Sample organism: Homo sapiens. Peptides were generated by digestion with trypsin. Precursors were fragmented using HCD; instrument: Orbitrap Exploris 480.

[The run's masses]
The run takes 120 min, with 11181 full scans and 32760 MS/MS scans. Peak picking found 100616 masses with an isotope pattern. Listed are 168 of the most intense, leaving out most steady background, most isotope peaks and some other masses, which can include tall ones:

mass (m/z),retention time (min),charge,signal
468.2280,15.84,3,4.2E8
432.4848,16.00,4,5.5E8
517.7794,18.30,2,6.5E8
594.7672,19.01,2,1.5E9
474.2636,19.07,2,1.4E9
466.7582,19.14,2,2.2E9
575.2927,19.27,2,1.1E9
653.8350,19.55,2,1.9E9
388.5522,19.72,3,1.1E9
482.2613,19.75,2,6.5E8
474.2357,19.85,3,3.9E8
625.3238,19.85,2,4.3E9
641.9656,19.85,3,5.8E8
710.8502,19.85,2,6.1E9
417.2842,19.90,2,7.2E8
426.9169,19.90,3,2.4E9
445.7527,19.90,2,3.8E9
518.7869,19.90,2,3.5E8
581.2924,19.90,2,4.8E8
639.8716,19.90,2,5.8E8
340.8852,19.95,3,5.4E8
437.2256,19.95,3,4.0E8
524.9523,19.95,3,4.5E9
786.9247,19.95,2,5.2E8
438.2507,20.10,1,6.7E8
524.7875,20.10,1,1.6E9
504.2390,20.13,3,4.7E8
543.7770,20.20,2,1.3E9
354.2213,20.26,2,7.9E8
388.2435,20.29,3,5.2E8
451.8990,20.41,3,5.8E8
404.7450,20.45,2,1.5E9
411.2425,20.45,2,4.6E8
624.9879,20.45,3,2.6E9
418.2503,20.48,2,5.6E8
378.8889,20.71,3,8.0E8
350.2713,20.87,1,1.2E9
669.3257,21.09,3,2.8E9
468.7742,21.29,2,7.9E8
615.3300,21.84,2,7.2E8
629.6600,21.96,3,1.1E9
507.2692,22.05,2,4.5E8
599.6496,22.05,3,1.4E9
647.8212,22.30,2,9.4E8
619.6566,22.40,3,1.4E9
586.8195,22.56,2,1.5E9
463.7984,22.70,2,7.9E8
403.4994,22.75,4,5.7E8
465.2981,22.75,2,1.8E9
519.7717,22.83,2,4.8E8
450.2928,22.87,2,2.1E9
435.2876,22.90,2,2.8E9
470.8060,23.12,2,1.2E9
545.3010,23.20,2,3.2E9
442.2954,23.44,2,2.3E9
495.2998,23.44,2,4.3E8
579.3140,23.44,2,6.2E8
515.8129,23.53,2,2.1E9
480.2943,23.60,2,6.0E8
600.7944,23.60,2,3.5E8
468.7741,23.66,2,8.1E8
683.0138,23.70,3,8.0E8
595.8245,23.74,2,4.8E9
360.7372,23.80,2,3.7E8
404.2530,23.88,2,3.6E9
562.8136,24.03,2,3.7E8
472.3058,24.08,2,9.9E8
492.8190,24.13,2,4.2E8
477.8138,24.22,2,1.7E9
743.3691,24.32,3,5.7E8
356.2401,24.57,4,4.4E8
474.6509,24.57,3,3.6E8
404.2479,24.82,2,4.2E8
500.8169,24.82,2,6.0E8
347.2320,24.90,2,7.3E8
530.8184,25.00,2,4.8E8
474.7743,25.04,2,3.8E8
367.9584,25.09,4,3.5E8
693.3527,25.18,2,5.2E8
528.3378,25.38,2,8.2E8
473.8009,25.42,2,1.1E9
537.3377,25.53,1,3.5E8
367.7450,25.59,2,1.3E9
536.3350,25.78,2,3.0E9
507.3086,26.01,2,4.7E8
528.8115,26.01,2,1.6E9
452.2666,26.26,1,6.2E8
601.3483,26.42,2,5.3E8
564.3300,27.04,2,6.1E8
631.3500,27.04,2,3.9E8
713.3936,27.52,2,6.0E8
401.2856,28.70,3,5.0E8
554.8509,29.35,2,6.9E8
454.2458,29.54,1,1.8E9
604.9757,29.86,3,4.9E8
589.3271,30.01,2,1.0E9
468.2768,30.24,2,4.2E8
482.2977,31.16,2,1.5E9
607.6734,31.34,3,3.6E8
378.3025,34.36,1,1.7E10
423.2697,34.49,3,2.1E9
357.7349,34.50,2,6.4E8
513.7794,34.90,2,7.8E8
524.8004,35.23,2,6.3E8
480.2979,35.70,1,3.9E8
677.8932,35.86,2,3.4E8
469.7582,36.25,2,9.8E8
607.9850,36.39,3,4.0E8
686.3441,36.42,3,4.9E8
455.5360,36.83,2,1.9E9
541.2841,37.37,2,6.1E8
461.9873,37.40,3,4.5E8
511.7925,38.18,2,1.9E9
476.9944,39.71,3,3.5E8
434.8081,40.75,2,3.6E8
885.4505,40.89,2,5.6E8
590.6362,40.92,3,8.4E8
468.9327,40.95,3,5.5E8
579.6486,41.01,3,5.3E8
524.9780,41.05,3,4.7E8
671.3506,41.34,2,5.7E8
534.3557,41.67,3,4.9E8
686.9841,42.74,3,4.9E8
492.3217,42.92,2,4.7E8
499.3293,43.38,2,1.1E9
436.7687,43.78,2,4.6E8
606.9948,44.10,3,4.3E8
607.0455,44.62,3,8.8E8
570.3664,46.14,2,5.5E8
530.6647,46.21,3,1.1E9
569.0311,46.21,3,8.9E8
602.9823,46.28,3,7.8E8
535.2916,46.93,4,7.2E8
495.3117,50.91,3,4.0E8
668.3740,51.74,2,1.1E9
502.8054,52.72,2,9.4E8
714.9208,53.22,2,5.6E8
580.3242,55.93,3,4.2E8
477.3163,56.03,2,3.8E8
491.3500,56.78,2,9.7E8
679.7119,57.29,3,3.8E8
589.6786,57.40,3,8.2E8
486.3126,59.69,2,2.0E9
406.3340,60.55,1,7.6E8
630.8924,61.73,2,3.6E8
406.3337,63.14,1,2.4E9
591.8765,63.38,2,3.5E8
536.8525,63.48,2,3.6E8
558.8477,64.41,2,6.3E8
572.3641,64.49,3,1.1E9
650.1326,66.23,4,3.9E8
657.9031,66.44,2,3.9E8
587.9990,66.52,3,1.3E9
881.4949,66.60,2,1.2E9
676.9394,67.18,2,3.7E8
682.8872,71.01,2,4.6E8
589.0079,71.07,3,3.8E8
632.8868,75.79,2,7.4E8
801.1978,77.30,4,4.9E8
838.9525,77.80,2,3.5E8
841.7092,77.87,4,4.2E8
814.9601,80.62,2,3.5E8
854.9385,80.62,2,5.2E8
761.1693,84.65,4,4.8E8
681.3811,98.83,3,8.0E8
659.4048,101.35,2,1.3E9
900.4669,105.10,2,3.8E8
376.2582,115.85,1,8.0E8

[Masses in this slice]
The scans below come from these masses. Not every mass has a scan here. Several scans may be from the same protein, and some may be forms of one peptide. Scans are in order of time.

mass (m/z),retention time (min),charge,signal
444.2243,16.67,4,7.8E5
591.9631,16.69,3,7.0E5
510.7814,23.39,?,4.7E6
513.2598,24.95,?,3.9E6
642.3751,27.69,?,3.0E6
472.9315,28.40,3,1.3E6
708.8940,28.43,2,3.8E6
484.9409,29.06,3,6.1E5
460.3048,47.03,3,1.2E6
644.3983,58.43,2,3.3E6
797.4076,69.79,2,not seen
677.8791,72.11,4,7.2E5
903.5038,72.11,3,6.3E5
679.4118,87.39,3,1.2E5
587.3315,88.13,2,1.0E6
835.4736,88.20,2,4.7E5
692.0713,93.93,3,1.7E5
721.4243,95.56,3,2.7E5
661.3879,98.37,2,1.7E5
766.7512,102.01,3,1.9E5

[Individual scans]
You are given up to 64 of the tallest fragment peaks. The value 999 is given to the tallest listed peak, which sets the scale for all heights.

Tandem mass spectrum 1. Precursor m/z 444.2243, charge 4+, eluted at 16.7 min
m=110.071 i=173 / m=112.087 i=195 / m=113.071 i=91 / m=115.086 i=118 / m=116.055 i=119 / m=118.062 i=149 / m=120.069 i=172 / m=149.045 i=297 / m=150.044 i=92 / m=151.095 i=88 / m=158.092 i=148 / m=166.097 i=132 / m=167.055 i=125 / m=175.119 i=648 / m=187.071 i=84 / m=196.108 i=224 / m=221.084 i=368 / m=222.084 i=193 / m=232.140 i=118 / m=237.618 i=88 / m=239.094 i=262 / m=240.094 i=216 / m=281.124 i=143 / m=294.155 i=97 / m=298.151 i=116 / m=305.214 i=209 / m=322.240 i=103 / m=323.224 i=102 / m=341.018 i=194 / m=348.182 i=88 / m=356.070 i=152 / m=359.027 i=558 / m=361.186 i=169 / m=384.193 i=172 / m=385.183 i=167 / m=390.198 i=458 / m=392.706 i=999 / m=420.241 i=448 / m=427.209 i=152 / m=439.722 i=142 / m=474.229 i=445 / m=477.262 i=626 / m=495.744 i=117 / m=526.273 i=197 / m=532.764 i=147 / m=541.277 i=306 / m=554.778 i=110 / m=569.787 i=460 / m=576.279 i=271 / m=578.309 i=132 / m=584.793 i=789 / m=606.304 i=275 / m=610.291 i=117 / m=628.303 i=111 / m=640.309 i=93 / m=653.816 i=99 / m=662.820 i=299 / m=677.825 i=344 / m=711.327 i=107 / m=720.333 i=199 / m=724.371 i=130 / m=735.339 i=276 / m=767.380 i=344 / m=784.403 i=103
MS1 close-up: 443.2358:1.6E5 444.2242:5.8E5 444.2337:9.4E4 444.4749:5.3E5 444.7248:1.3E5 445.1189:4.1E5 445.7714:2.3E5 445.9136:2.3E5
Annotated peaks:
112.087: Imm-R-NH3
158.092: y1-NH3
175.119: y1
196.108: y3^2
305.214: intact tag
361.186: y10^3
390.198: y11^3
420.241: b1
439.722: parent-H2O^4
477.262: b2
532.764: y10-NH3^2
541.277: y10^2
576.279: y11-NH3^2
578.309: a3
584.793: y11^2
606.304: b3
640.309: b10-NH3^2
677.825: y13^2
724.371: y6
Ranking:
  (tmtpro)-DGESGGSRVFSICR 0.90

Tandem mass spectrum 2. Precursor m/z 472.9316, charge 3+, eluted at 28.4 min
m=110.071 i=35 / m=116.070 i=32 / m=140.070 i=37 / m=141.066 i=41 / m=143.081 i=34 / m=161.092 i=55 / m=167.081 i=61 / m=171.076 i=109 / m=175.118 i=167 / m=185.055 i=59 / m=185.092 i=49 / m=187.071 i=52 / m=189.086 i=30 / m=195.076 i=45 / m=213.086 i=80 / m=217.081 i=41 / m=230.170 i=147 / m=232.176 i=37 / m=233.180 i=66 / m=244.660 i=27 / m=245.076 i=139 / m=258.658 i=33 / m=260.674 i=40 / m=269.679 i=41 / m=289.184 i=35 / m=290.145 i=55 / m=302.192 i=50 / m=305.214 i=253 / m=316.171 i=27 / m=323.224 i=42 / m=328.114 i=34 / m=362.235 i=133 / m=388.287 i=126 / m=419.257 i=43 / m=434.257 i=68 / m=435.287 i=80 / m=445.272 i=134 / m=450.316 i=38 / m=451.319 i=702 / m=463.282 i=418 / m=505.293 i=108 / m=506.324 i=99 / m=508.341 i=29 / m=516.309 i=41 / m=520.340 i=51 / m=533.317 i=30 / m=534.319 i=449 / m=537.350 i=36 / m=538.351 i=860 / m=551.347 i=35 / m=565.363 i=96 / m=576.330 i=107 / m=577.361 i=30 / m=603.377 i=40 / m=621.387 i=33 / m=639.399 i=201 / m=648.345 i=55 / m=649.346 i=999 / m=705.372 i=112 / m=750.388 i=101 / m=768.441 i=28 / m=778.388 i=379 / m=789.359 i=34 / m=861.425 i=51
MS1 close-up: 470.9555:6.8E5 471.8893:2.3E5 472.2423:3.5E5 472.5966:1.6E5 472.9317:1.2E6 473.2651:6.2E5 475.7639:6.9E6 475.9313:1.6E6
Annotated peaks:
161.092: internal-TS-CO
171.076: internal-TS-H2O
187.071: internal-AD
189.086: internal-TS
217.081: internal-DE-CO
245.076: internal-DE
260.674: y2-H2O^2
269.679: y2^2
305.214: intact tag
362.235: b1
435.287: a2
445.272: b2-H2O
451.319: y1
463.282: b2
506.324: a3
516.309: b3-H2O
520.340: y2-H2O
534.319: b3
538.351: y2
621.387: y3-H2O
639.399: y3
649.346: b4
750.388: a5
768.441: y4
778.388: b5
861.425: b6-H2O
Ranking:
  (tmtpro)-GTADETSK(tmtpro) 0.99

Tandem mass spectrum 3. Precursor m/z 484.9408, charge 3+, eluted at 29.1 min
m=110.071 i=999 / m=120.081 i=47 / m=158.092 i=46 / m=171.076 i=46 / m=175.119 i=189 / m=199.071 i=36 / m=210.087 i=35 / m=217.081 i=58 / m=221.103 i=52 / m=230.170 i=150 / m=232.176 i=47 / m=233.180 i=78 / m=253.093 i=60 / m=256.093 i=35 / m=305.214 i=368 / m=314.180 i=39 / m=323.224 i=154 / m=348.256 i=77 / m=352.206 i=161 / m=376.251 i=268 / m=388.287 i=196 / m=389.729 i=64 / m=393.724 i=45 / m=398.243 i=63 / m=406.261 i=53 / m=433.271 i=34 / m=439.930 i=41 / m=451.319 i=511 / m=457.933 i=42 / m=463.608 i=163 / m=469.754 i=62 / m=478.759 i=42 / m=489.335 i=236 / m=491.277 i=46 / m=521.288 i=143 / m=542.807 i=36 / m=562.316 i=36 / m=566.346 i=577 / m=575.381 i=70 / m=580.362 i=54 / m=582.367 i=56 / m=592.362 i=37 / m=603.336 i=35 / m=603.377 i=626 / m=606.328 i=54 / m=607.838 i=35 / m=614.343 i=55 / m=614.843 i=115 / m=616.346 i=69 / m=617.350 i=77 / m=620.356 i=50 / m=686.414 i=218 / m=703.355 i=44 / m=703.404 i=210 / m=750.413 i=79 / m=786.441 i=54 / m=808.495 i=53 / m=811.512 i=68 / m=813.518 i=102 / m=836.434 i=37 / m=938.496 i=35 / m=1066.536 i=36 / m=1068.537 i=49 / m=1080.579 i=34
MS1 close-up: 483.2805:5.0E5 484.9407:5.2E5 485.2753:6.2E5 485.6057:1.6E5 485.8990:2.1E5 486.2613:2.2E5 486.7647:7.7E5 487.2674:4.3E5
Annotated peaks:
110.071: Imm-H
253.093: internal-HD
305.214: intact tag
348.256: a1
352.206: y3^2
376.251: b1
451.319: y1
463.608: parent-CH4SO^3
489.335: b2
566.346: y2
575.381: a3
603.377: b3
686.414: b4-CH4SO
703.404: y3
750.413: b4
786.441: y4-CH4SO
938.496: b6-CH4SO
Ranking:
  (tmtpro)-ALNM(ox)HDK(tmtpro) 0.99

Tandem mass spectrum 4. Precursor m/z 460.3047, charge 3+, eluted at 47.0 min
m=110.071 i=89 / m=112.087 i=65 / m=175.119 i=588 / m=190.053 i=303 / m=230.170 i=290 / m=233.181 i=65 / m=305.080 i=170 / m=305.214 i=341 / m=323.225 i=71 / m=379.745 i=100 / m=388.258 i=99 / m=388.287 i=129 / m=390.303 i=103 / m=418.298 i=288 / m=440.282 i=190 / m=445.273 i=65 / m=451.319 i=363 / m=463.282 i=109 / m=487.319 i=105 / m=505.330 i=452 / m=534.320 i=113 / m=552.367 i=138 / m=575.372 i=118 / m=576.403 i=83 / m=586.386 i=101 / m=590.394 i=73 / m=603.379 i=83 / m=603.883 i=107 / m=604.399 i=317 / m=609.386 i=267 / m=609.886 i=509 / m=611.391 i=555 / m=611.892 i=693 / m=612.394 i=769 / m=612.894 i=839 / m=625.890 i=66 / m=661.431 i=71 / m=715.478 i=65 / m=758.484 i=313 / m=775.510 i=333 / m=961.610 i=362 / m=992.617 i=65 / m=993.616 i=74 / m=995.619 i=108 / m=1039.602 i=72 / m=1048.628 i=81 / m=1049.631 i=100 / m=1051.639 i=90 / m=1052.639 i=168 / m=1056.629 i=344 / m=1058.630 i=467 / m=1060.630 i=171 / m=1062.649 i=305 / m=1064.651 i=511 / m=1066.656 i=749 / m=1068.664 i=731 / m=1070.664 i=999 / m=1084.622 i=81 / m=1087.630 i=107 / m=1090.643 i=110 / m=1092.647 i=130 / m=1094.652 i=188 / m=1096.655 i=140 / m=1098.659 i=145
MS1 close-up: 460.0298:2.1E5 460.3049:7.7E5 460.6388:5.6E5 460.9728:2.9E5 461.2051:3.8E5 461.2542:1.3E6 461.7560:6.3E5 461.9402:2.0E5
Annotated peaks:
112.087: Imm-R-NH3
175.119: y1
305.214: intact tag
379.745: y4-NH3^2
388.258: y4^2
390.303: a1
418.298: b1
487.319: b2-H2O
505.330: b2
576.403: a3
586.386: b3-H2O
590.394: y2-NH3
604.399: b3
661.431: y3-NH3
758.484: y4-NH3
775.510: y4
961.610: y6
Ranking:
  (tmtpro)-ISVPAK(tmtpro)R 0.85

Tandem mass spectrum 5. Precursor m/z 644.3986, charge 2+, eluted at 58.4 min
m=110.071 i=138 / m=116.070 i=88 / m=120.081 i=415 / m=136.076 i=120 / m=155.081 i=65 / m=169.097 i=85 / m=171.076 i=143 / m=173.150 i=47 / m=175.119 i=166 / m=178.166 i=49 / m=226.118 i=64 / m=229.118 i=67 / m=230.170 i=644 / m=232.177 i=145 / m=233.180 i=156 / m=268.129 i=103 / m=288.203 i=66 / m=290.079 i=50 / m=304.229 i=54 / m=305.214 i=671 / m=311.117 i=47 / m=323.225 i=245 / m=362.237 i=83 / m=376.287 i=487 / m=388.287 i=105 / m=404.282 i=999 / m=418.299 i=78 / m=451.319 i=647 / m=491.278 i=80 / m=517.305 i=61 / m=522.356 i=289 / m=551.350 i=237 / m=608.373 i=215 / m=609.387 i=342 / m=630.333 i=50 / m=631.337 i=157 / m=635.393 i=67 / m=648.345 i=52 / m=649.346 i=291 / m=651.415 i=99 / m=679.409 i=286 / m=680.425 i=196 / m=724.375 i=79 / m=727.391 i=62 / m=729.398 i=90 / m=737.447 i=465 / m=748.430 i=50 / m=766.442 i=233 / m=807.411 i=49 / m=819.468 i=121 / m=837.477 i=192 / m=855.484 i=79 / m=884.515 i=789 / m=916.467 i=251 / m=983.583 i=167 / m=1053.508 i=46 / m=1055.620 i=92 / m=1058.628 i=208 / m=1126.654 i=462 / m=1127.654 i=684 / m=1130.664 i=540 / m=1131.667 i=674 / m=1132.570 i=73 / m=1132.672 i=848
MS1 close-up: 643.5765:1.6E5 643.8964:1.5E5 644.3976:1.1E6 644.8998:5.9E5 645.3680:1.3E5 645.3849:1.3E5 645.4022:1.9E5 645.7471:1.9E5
Annotated peaks:
120.081: Imm-F
305.214: intact tag
376.287: a1
404.282: b1
451.319: y1
522.356: y2
551.350: b2
608.373: b3
609.387: y3
635.393: parent-H2O^2
651.415: a4
679.409: b4
680.425: y4
737.447: y5
748.430: b5-H2O
766.442: b5
819.468: b6-H2O
837.477: b6
884.515: y6
Ranking:
  (tmtpro)-VFGASAK(tmtpro) 0.99

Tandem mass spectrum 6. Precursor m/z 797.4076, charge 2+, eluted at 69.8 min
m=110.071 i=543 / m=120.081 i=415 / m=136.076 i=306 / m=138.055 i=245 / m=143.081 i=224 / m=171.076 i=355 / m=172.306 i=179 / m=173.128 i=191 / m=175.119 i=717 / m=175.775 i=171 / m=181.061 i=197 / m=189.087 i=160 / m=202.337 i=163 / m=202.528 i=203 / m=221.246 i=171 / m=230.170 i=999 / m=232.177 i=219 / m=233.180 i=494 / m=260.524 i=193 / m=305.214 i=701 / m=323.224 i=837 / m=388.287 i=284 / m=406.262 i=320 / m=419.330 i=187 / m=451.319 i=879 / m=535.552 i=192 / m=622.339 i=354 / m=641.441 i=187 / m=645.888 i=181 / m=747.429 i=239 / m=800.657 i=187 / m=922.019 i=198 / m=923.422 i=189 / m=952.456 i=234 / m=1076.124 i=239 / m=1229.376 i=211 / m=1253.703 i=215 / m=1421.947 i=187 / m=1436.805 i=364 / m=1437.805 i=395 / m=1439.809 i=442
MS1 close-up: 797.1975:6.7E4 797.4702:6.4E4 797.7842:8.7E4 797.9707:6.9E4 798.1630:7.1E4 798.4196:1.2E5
Annotated peaks: -
Ranking: no peptide assigned

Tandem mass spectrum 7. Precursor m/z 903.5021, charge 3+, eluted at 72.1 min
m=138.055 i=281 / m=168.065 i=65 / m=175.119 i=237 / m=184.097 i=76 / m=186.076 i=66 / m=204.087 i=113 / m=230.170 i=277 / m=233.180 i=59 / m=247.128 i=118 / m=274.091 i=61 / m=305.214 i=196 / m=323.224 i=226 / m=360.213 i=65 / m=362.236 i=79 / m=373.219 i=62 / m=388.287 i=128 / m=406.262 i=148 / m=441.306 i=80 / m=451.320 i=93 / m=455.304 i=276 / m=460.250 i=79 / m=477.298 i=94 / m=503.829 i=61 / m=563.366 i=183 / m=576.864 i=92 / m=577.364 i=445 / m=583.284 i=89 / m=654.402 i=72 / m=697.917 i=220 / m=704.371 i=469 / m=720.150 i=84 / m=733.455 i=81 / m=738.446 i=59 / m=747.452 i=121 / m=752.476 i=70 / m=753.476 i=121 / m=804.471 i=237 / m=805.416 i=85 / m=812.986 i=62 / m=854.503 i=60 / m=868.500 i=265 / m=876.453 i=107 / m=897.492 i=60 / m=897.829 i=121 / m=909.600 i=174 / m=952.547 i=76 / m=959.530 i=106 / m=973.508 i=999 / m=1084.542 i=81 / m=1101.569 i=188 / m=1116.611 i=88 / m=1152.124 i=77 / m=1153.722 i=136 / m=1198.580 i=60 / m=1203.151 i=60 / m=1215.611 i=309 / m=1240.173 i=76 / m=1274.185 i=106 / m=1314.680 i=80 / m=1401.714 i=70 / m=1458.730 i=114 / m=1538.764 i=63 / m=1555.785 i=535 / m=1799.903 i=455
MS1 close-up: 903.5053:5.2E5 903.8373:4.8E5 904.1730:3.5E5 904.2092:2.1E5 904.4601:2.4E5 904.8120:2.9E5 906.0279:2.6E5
Annotated peaks:
175.119: y1
305.214: intact tag
373.219: y3
406.262: b1
455.304: b3^2
460.250: y4
477.298: b2
503.829: b4^2
577.364: b5^2
583.284: internal-PGSVNQ
654.402: b7^2
697.917: b8^2
704.371: y6
738.446: b9-H2O^2
747.452: b9^2
804.471: b10^2
805.416: y7
868.500: b11^2
876.453: y8
897.492: parent-H2O^3
897.829: parent-NH3^3
909.600: b3
952.547: b13^2
973.508: y9
1084.542: y10-NH3
1101.569: y10
1116.611: y18^2
1152.124: y19^2
1153.722: b5
1198.580: y11-NH3
1215.611: y11
1314.680: y12
1401.714: y13
1458.730: y14
1538.764: y15-NH3
1555.785: y15
1799.903: y17
Ranking:
  (tmtpro)-TAK(tmtpro)PFPGSVNQPATPFSPTR 0.99

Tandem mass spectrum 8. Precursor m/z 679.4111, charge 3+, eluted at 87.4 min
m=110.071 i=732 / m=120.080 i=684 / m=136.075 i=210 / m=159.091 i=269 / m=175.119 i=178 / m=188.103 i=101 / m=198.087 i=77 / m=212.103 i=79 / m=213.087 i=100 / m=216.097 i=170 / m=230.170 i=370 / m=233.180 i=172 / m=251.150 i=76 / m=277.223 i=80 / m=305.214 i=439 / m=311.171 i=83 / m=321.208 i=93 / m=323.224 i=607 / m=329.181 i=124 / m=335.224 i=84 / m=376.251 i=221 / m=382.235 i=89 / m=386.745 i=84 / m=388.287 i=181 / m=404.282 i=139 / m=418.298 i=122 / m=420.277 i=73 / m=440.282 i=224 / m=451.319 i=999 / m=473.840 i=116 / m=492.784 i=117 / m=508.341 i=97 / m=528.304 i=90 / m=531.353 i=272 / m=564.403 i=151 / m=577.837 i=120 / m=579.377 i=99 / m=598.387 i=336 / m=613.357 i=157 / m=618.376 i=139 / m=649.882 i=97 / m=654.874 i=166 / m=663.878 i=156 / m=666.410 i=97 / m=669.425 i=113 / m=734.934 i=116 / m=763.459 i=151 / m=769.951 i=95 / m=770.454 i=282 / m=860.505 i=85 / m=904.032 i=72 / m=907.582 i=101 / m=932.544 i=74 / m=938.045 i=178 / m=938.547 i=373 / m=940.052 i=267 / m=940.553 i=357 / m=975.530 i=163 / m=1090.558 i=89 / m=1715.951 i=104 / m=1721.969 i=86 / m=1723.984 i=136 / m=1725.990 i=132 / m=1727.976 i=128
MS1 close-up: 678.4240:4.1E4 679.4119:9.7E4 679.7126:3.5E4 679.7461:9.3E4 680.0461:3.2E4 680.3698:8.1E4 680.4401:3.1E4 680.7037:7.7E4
Annotated peaks:
305.214: intact tag
376.251: b1
451.319: y1
473.840: y5^2
531.353: y6^2
564.403: y2
618.376: b3
860.505: b5
975.530: b6
1090.558: b7
Ranking:
  (tmtpro)-ALELEN(deam)DRLLLK(tmtpro) 0.99

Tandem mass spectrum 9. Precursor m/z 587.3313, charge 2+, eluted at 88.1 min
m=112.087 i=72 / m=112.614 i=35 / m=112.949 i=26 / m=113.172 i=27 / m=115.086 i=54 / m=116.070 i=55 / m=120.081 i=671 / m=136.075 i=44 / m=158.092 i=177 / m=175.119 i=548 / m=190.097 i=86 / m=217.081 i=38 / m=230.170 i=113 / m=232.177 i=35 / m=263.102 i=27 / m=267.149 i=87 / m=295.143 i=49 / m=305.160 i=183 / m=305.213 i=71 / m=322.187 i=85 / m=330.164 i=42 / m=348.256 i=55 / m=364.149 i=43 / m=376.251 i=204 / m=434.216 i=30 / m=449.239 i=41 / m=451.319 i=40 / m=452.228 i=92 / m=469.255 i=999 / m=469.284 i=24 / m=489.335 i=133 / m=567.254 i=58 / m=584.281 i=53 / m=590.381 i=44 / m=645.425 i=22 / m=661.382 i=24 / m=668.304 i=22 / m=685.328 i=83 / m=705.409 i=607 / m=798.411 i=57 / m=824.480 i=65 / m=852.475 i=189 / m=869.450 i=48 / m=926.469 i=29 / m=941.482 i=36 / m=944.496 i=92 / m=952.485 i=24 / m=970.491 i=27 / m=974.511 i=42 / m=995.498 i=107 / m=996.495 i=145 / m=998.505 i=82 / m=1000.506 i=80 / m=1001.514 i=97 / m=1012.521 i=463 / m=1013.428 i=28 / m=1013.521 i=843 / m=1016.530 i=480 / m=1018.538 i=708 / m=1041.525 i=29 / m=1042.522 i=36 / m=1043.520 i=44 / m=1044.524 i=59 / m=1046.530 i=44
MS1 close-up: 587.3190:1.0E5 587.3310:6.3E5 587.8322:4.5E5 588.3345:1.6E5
Annotated peaks:
112.087: Imm-R-NH3
120.081: Imm-F
158.092: y1-NH3
175.119: y1
217.081: internal-TD
263.102: internal-DF
267.149: internal-FF-CO
295.143: internal-FF
305.160: y2-NH3
305.213: intact tag
322.187: y2
330.164: internal-LTD
348.256: a1
364.149: internal-TDF
376.251: b1
452.228: y3-NH3
469.255: y3
489.335: b2
567.254: y4-NH3
584.281: y4
590.381: b3
668.304: y5-NH3
685.328: y5
705.409: b4
798.411: y6
824.480: a5
852.475: b5
Ranking:
  (tmtpro)-ALTDFFR 0.99

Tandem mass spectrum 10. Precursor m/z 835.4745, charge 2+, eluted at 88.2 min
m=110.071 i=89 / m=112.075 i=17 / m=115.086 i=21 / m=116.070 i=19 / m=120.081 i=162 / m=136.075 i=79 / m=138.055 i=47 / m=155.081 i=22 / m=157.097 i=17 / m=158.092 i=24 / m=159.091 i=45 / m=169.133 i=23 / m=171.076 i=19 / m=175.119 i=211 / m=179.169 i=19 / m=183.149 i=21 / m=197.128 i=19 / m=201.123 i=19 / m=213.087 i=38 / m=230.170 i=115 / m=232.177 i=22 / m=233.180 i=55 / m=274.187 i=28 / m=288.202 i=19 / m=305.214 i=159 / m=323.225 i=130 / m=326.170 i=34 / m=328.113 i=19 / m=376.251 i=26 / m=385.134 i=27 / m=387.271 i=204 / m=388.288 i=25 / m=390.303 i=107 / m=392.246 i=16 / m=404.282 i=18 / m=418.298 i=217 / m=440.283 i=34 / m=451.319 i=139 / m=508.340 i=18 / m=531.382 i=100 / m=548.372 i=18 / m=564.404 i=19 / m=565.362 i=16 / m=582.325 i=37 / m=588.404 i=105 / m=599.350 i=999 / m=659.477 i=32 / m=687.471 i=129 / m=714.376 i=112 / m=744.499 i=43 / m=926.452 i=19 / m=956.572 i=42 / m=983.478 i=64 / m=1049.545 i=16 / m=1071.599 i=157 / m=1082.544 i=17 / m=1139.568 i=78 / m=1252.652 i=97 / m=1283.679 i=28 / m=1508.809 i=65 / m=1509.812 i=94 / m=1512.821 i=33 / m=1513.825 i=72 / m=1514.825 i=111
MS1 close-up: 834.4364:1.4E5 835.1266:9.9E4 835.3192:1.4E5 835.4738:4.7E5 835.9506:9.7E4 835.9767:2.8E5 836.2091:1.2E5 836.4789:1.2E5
Annotated peaks:
155.081: internal-GP
157.097: internal-GV
158.092: y1-NH3
175.119: y1
213.087: internal-PD
274.187: y2
305.214: intact tag
326.170: internal-PDL
328.113: internal-PDD
385.134: internal-GPDD
387.271: y3
390.303: a1
418.298: b1
531.382: b2
582.325: y5-NH3
588.404: b3
599.350: y5
659.477: a4
687.471: b4
714.376: y6
744.499: b5
926.452: y8
956.572: b7
983.478: y9
1071.599: b8
1082.544: y10
1139.568: y11
1252.652: y12
1283.679: b10
Ranking:
  (tmtpro)-ILGVGPDDPDLVR 0.99

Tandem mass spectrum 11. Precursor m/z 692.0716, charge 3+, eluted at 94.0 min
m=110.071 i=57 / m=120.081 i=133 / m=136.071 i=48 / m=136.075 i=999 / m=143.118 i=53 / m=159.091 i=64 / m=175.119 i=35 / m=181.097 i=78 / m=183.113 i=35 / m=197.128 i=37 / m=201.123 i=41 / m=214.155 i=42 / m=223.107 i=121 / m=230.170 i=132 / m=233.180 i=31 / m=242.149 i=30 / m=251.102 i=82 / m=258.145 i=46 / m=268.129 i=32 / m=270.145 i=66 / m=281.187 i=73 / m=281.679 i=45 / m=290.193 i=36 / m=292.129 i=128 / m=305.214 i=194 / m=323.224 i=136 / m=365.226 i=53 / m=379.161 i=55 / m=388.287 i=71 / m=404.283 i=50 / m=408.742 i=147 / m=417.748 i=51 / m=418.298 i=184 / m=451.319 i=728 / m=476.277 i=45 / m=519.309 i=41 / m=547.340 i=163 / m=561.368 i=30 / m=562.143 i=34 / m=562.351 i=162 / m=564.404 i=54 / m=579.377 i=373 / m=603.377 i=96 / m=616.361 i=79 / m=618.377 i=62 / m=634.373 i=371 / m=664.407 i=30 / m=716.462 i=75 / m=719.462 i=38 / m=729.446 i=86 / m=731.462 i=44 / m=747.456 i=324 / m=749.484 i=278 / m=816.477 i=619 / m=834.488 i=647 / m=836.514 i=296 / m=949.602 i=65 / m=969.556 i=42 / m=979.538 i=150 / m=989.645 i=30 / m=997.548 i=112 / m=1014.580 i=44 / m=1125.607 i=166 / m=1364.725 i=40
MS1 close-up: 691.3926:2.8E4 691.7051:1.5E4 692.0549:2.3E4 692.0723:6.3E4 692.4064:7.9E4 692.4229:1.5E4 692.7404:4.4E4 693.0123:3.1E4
Annotated peaks:
136.075: Imm-Y
183.113: internal-SL-H2O
201.123: internal-SL
214.155: internal-QL-CO
223.107: internal-SY-CO
242.149: internal-QL
251.102: internal-SY
258.145: internal-LSG
281.679: y2-NH3^2
290.193: y2^2
292.129: internal-YQ
305.214: intact tag
379.161: internal-SYQ
418.298: b1
451.319: y1
547.340: b2
561.368: y2-H2O
562.351: y2-NH3
579.377: y2
616.361: b3-H2O
634.373: b3
719.462: a4
729.446: b4-H2O
747.456: b4
749.484: y4
816.477: b5-H2O
834.488: b5
836.514: y5
949.602: y6
969.556: a6
979.538: b6-H2O
997.548: b6
1125.607: b7
1364.725: b10-H2O
Ranking:
  (tmtpro)-LESLSYQLSGLQK(tmtpro) 0.99

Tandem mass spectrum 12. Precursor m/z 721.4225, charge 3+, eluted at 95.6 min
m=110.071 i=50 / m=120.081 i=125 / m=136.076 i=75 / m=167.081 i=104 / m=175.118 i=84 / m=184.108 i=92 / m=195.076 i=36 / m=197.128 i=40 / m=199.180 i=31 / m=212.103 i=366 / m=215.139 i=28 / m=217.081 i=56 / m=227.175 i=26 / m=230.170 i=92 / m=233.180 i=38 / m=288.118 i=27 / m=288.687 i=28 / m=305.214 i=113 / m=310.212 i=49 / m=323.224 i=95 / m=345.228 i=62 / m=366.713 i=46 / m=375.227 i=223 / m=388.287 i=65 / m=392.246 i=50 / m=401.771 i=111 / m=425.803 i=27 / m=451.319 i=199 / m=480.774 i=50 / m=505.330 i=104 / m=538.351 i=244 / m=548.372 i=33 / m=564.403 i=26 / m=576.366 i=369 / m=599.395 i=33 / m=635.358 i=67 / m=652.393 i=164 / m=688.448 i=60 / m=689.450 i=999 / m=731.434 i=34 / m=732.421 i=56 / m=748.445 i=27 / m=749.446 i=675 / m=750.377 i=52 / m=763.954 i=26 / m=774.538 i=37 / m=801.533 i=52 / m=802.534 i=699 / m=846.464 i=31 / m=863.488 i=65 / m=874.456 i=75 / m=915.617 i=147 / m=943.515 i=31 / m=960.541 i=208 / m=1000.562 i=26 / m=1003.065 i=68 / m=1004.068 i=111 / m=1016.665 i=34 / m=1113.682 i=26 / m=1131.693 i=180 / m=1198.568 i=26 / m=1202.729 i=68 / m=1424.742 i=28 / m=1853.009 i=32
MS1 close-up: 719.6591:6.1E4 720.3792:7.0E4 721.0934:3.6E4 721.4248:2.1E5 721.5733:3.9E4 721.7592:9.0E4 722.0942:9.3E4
Annotated peaks:
184.108: internal-PN-CO
197.128: internal-LT-H2O
199.180: internal-LL-CO
212.103: internal-PN
215.139: internal-LT
217.081: internal-TD
227.175: internal-LL
288.118: internal-TDA
305.214: intact tag
366.713: y4-NH3^2
375.227: y4^2
392.246: b1
451.319: y1
480.774: y6^2
505.330: b2
538.351: y2
548.372: a3
576.366: b3
652.393: y3
689.450: b4
731.434: y4-H2O
732.421: y4-NH3
749.446: y4
774.538: a5
802.534: b5
846.464: y5-NH3
863.488: y5
915.617: b6
943.515: y6-NH3
960.541: y6
1016.665: b7
1113.682: b8-H2O
1131.693: b8
1202.729: b9
Ranking:
  (tmtpro)-SIALLLTDAPNPNSK(tmtpro) 0.99

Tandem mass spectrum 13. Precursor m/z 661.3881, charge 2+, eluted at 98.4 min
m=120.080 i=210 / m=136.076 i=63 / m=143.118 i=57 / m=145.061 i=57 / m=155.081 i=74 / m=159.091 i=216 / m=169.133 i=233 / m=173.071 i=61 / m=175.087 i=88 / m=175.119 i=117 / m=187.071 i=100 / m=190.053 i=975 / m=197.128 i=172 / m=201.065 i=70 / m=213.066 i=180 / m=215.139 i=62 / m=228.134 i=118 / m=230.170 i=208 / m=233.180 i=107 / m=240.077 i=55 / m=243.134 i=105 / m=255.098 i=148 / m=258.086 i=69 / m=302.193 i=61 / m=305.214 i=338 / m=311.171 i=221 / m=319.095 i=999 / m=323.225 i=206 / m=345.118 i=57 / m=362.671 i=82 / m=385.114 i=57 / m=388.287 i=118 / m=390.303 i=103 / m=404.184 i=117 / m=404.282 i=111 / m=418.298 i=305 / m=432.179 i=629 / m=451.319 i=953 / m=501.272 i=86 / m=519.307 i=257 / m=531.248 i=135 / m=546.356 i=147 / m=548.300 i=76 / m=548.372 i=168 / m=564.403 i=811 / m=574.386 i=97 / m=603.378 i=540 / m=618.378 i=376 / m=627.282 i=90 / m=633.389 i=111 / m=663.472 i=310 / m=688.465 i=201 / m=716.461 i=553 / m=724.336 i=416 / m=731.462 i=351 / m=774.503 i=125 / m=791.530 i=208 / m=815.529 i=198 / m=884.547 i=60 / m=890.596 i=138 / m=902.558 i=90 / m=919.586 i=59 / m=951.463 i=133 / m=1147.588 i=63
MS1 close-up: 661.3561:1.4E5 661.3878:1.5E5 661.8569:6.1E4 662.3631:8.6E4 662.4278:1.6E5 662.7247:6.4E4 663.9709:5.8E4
Annotated peaks:
190.053: b1
255.098: b2-CH4SO
305.214: intact tag
319.095: b2
404.184: a3
432.179: b3
451.319: y1
531.248: b4
564.403: y2
663.472: y3
774.503: y4-NH3
791.530: y4
890.596: y5
Ranking:
  (ac)-M(ox)ELVQVLK(tmtpro) 0.99

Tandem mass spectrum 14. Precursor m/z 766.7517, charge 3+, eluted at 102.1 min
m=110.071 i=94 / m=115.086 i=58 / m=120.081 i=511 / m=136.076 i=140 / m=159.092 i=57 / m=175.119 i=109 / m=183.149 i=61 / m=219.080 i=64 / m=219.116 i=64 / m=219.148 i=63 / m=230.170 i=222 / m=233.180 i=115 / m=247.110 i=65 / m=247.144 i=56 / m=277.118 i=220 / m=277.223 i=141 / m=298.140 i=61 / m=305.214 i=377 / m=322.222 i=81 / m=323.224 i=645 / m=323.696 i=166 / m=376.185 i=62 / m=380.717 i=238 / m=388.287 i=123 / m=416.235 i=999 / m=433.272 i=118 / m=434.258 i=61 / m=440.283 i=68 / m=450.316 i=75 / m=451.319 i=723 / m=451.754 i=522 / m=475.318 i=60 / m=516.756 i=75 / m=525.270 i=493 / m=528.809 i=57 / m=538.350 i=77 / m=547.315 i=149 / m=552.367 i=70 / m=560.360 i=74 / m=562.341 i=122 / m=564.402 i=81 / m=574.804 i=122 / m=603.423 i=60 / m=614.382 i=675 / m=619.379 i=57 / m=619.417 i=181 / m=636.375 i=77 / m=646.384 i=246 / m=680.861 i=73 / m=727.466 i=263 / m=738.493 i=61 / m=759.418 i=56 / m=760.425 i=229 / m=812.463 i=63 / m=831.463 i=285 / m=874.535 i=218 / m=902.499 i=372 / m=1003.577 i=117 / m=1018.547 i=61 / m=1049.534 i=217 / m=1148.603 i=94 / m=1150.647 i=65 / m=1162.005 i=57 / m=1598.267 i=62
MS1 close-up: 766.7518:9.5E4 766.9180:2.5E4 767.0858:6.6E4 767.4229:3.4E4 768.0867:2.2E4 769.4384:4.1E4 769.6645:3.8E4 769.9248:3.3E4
Annotated peaks:
120.081: Imm-F
136.076: Imm-Y
305.214: intact tag
376.185: internal-VFE
433.272: b1
451.319: y1
547.315: b2
614.382: y2
646.384: b3
727.466: y3
760.425: b4
831.463: b5
874.535: y4
902.499: b6
1003.577: y5
1049.534: b7
1148.603: b8
1150.647: y6
Ranking:
  (tmtpro)-QNVNAAM(ox)VFEFLYK(tmtpro) 0.99

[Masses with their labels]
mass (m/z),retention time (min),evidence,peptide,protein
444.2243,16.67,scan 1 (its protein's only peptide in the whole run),(tmtpro)-DGESGGSRVFSICR,NES (rests on one peptide)
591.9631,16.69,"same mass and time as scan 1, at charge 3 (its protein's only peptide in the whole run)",(tmtpro)-DGESGGSRVFSICR,NES (rests on one peptide)
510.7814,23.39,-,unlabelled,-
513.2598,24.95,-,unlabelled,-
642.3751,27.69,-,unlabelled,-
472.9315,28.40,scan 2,(tmtpro)-GTADETSK(tmtpro),AP2M1
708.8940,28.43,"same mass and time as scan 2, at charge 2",(tmtpro)-GTADETSK(tmtpro),AP2M1
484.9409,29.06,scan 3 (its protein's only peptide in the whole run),(tmtpro)-ALNM(ox)HDK(tmtpro),DERA (rests on one peptide)
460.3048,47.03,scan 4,(tmtpro)-ISVPAK(tmtpro)R,SYNPO2
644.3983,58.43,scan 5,(tmtpro)-VFGASAK(tmtpro),GYG1
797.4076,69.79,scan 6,unlabelled,-
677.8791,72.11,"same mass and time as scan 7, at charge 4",(tmtpro)-TAK(tmtpro)PFPGSVNQPATPFSPTR,SYNPO2
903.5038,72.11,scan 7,(tmtpro)-TAK(tmtpro)PFPGSVNQPATPFSPTR,SYNPO2
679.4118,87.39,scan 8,(tmtpro)-ALELEN(deam)DRLLLK(tmtpro),LMNB2
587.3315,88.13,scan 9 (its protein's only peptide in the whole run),(tmtpro)-ALTDFFR,GCA (rests on one peptide)
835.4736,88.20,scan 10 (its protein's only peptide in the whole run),(tmtpro)-ILGVGPDDPDLVR,LSS (rests on one peptide)
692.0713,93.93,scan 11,(tmtpro)-LESLSYQLSGLQK(tmtpro),LMNB2
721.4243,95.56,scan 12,(tmtpro)-SIALLLTDAPNPNSK(tmtpro),SYNPO2
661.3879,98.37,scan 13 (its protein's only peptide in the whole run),(ac)-M(ox)ELVQVLK(tmtpro),NDUFA12 (rests on one peptide)
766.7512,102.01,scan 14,(tmtpro)-QNVNAAM(ox)VFEFLYK(tmtpro),AP2M1

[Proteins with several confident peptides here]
- Scans 2 and 14: 2 peptides of AP-2 complex subunit mu (AP2M1, Q96CW1). These scans cover residues 71-84 and 228-235 of its 435 residues.
- Scans 4, 7 and 12: 3 peptides of Synaptopodin-2 (SYNPO2, Q9UMS6). These scans cover residues 378-392, 588-607 and 674-680 of its 1093 residues.
- Scans 8 and 11: 2 peptides of Lamin-B2 (LMNB2, Q03252). These scans cover residues 66-77 and 314-326 of its 620 residues.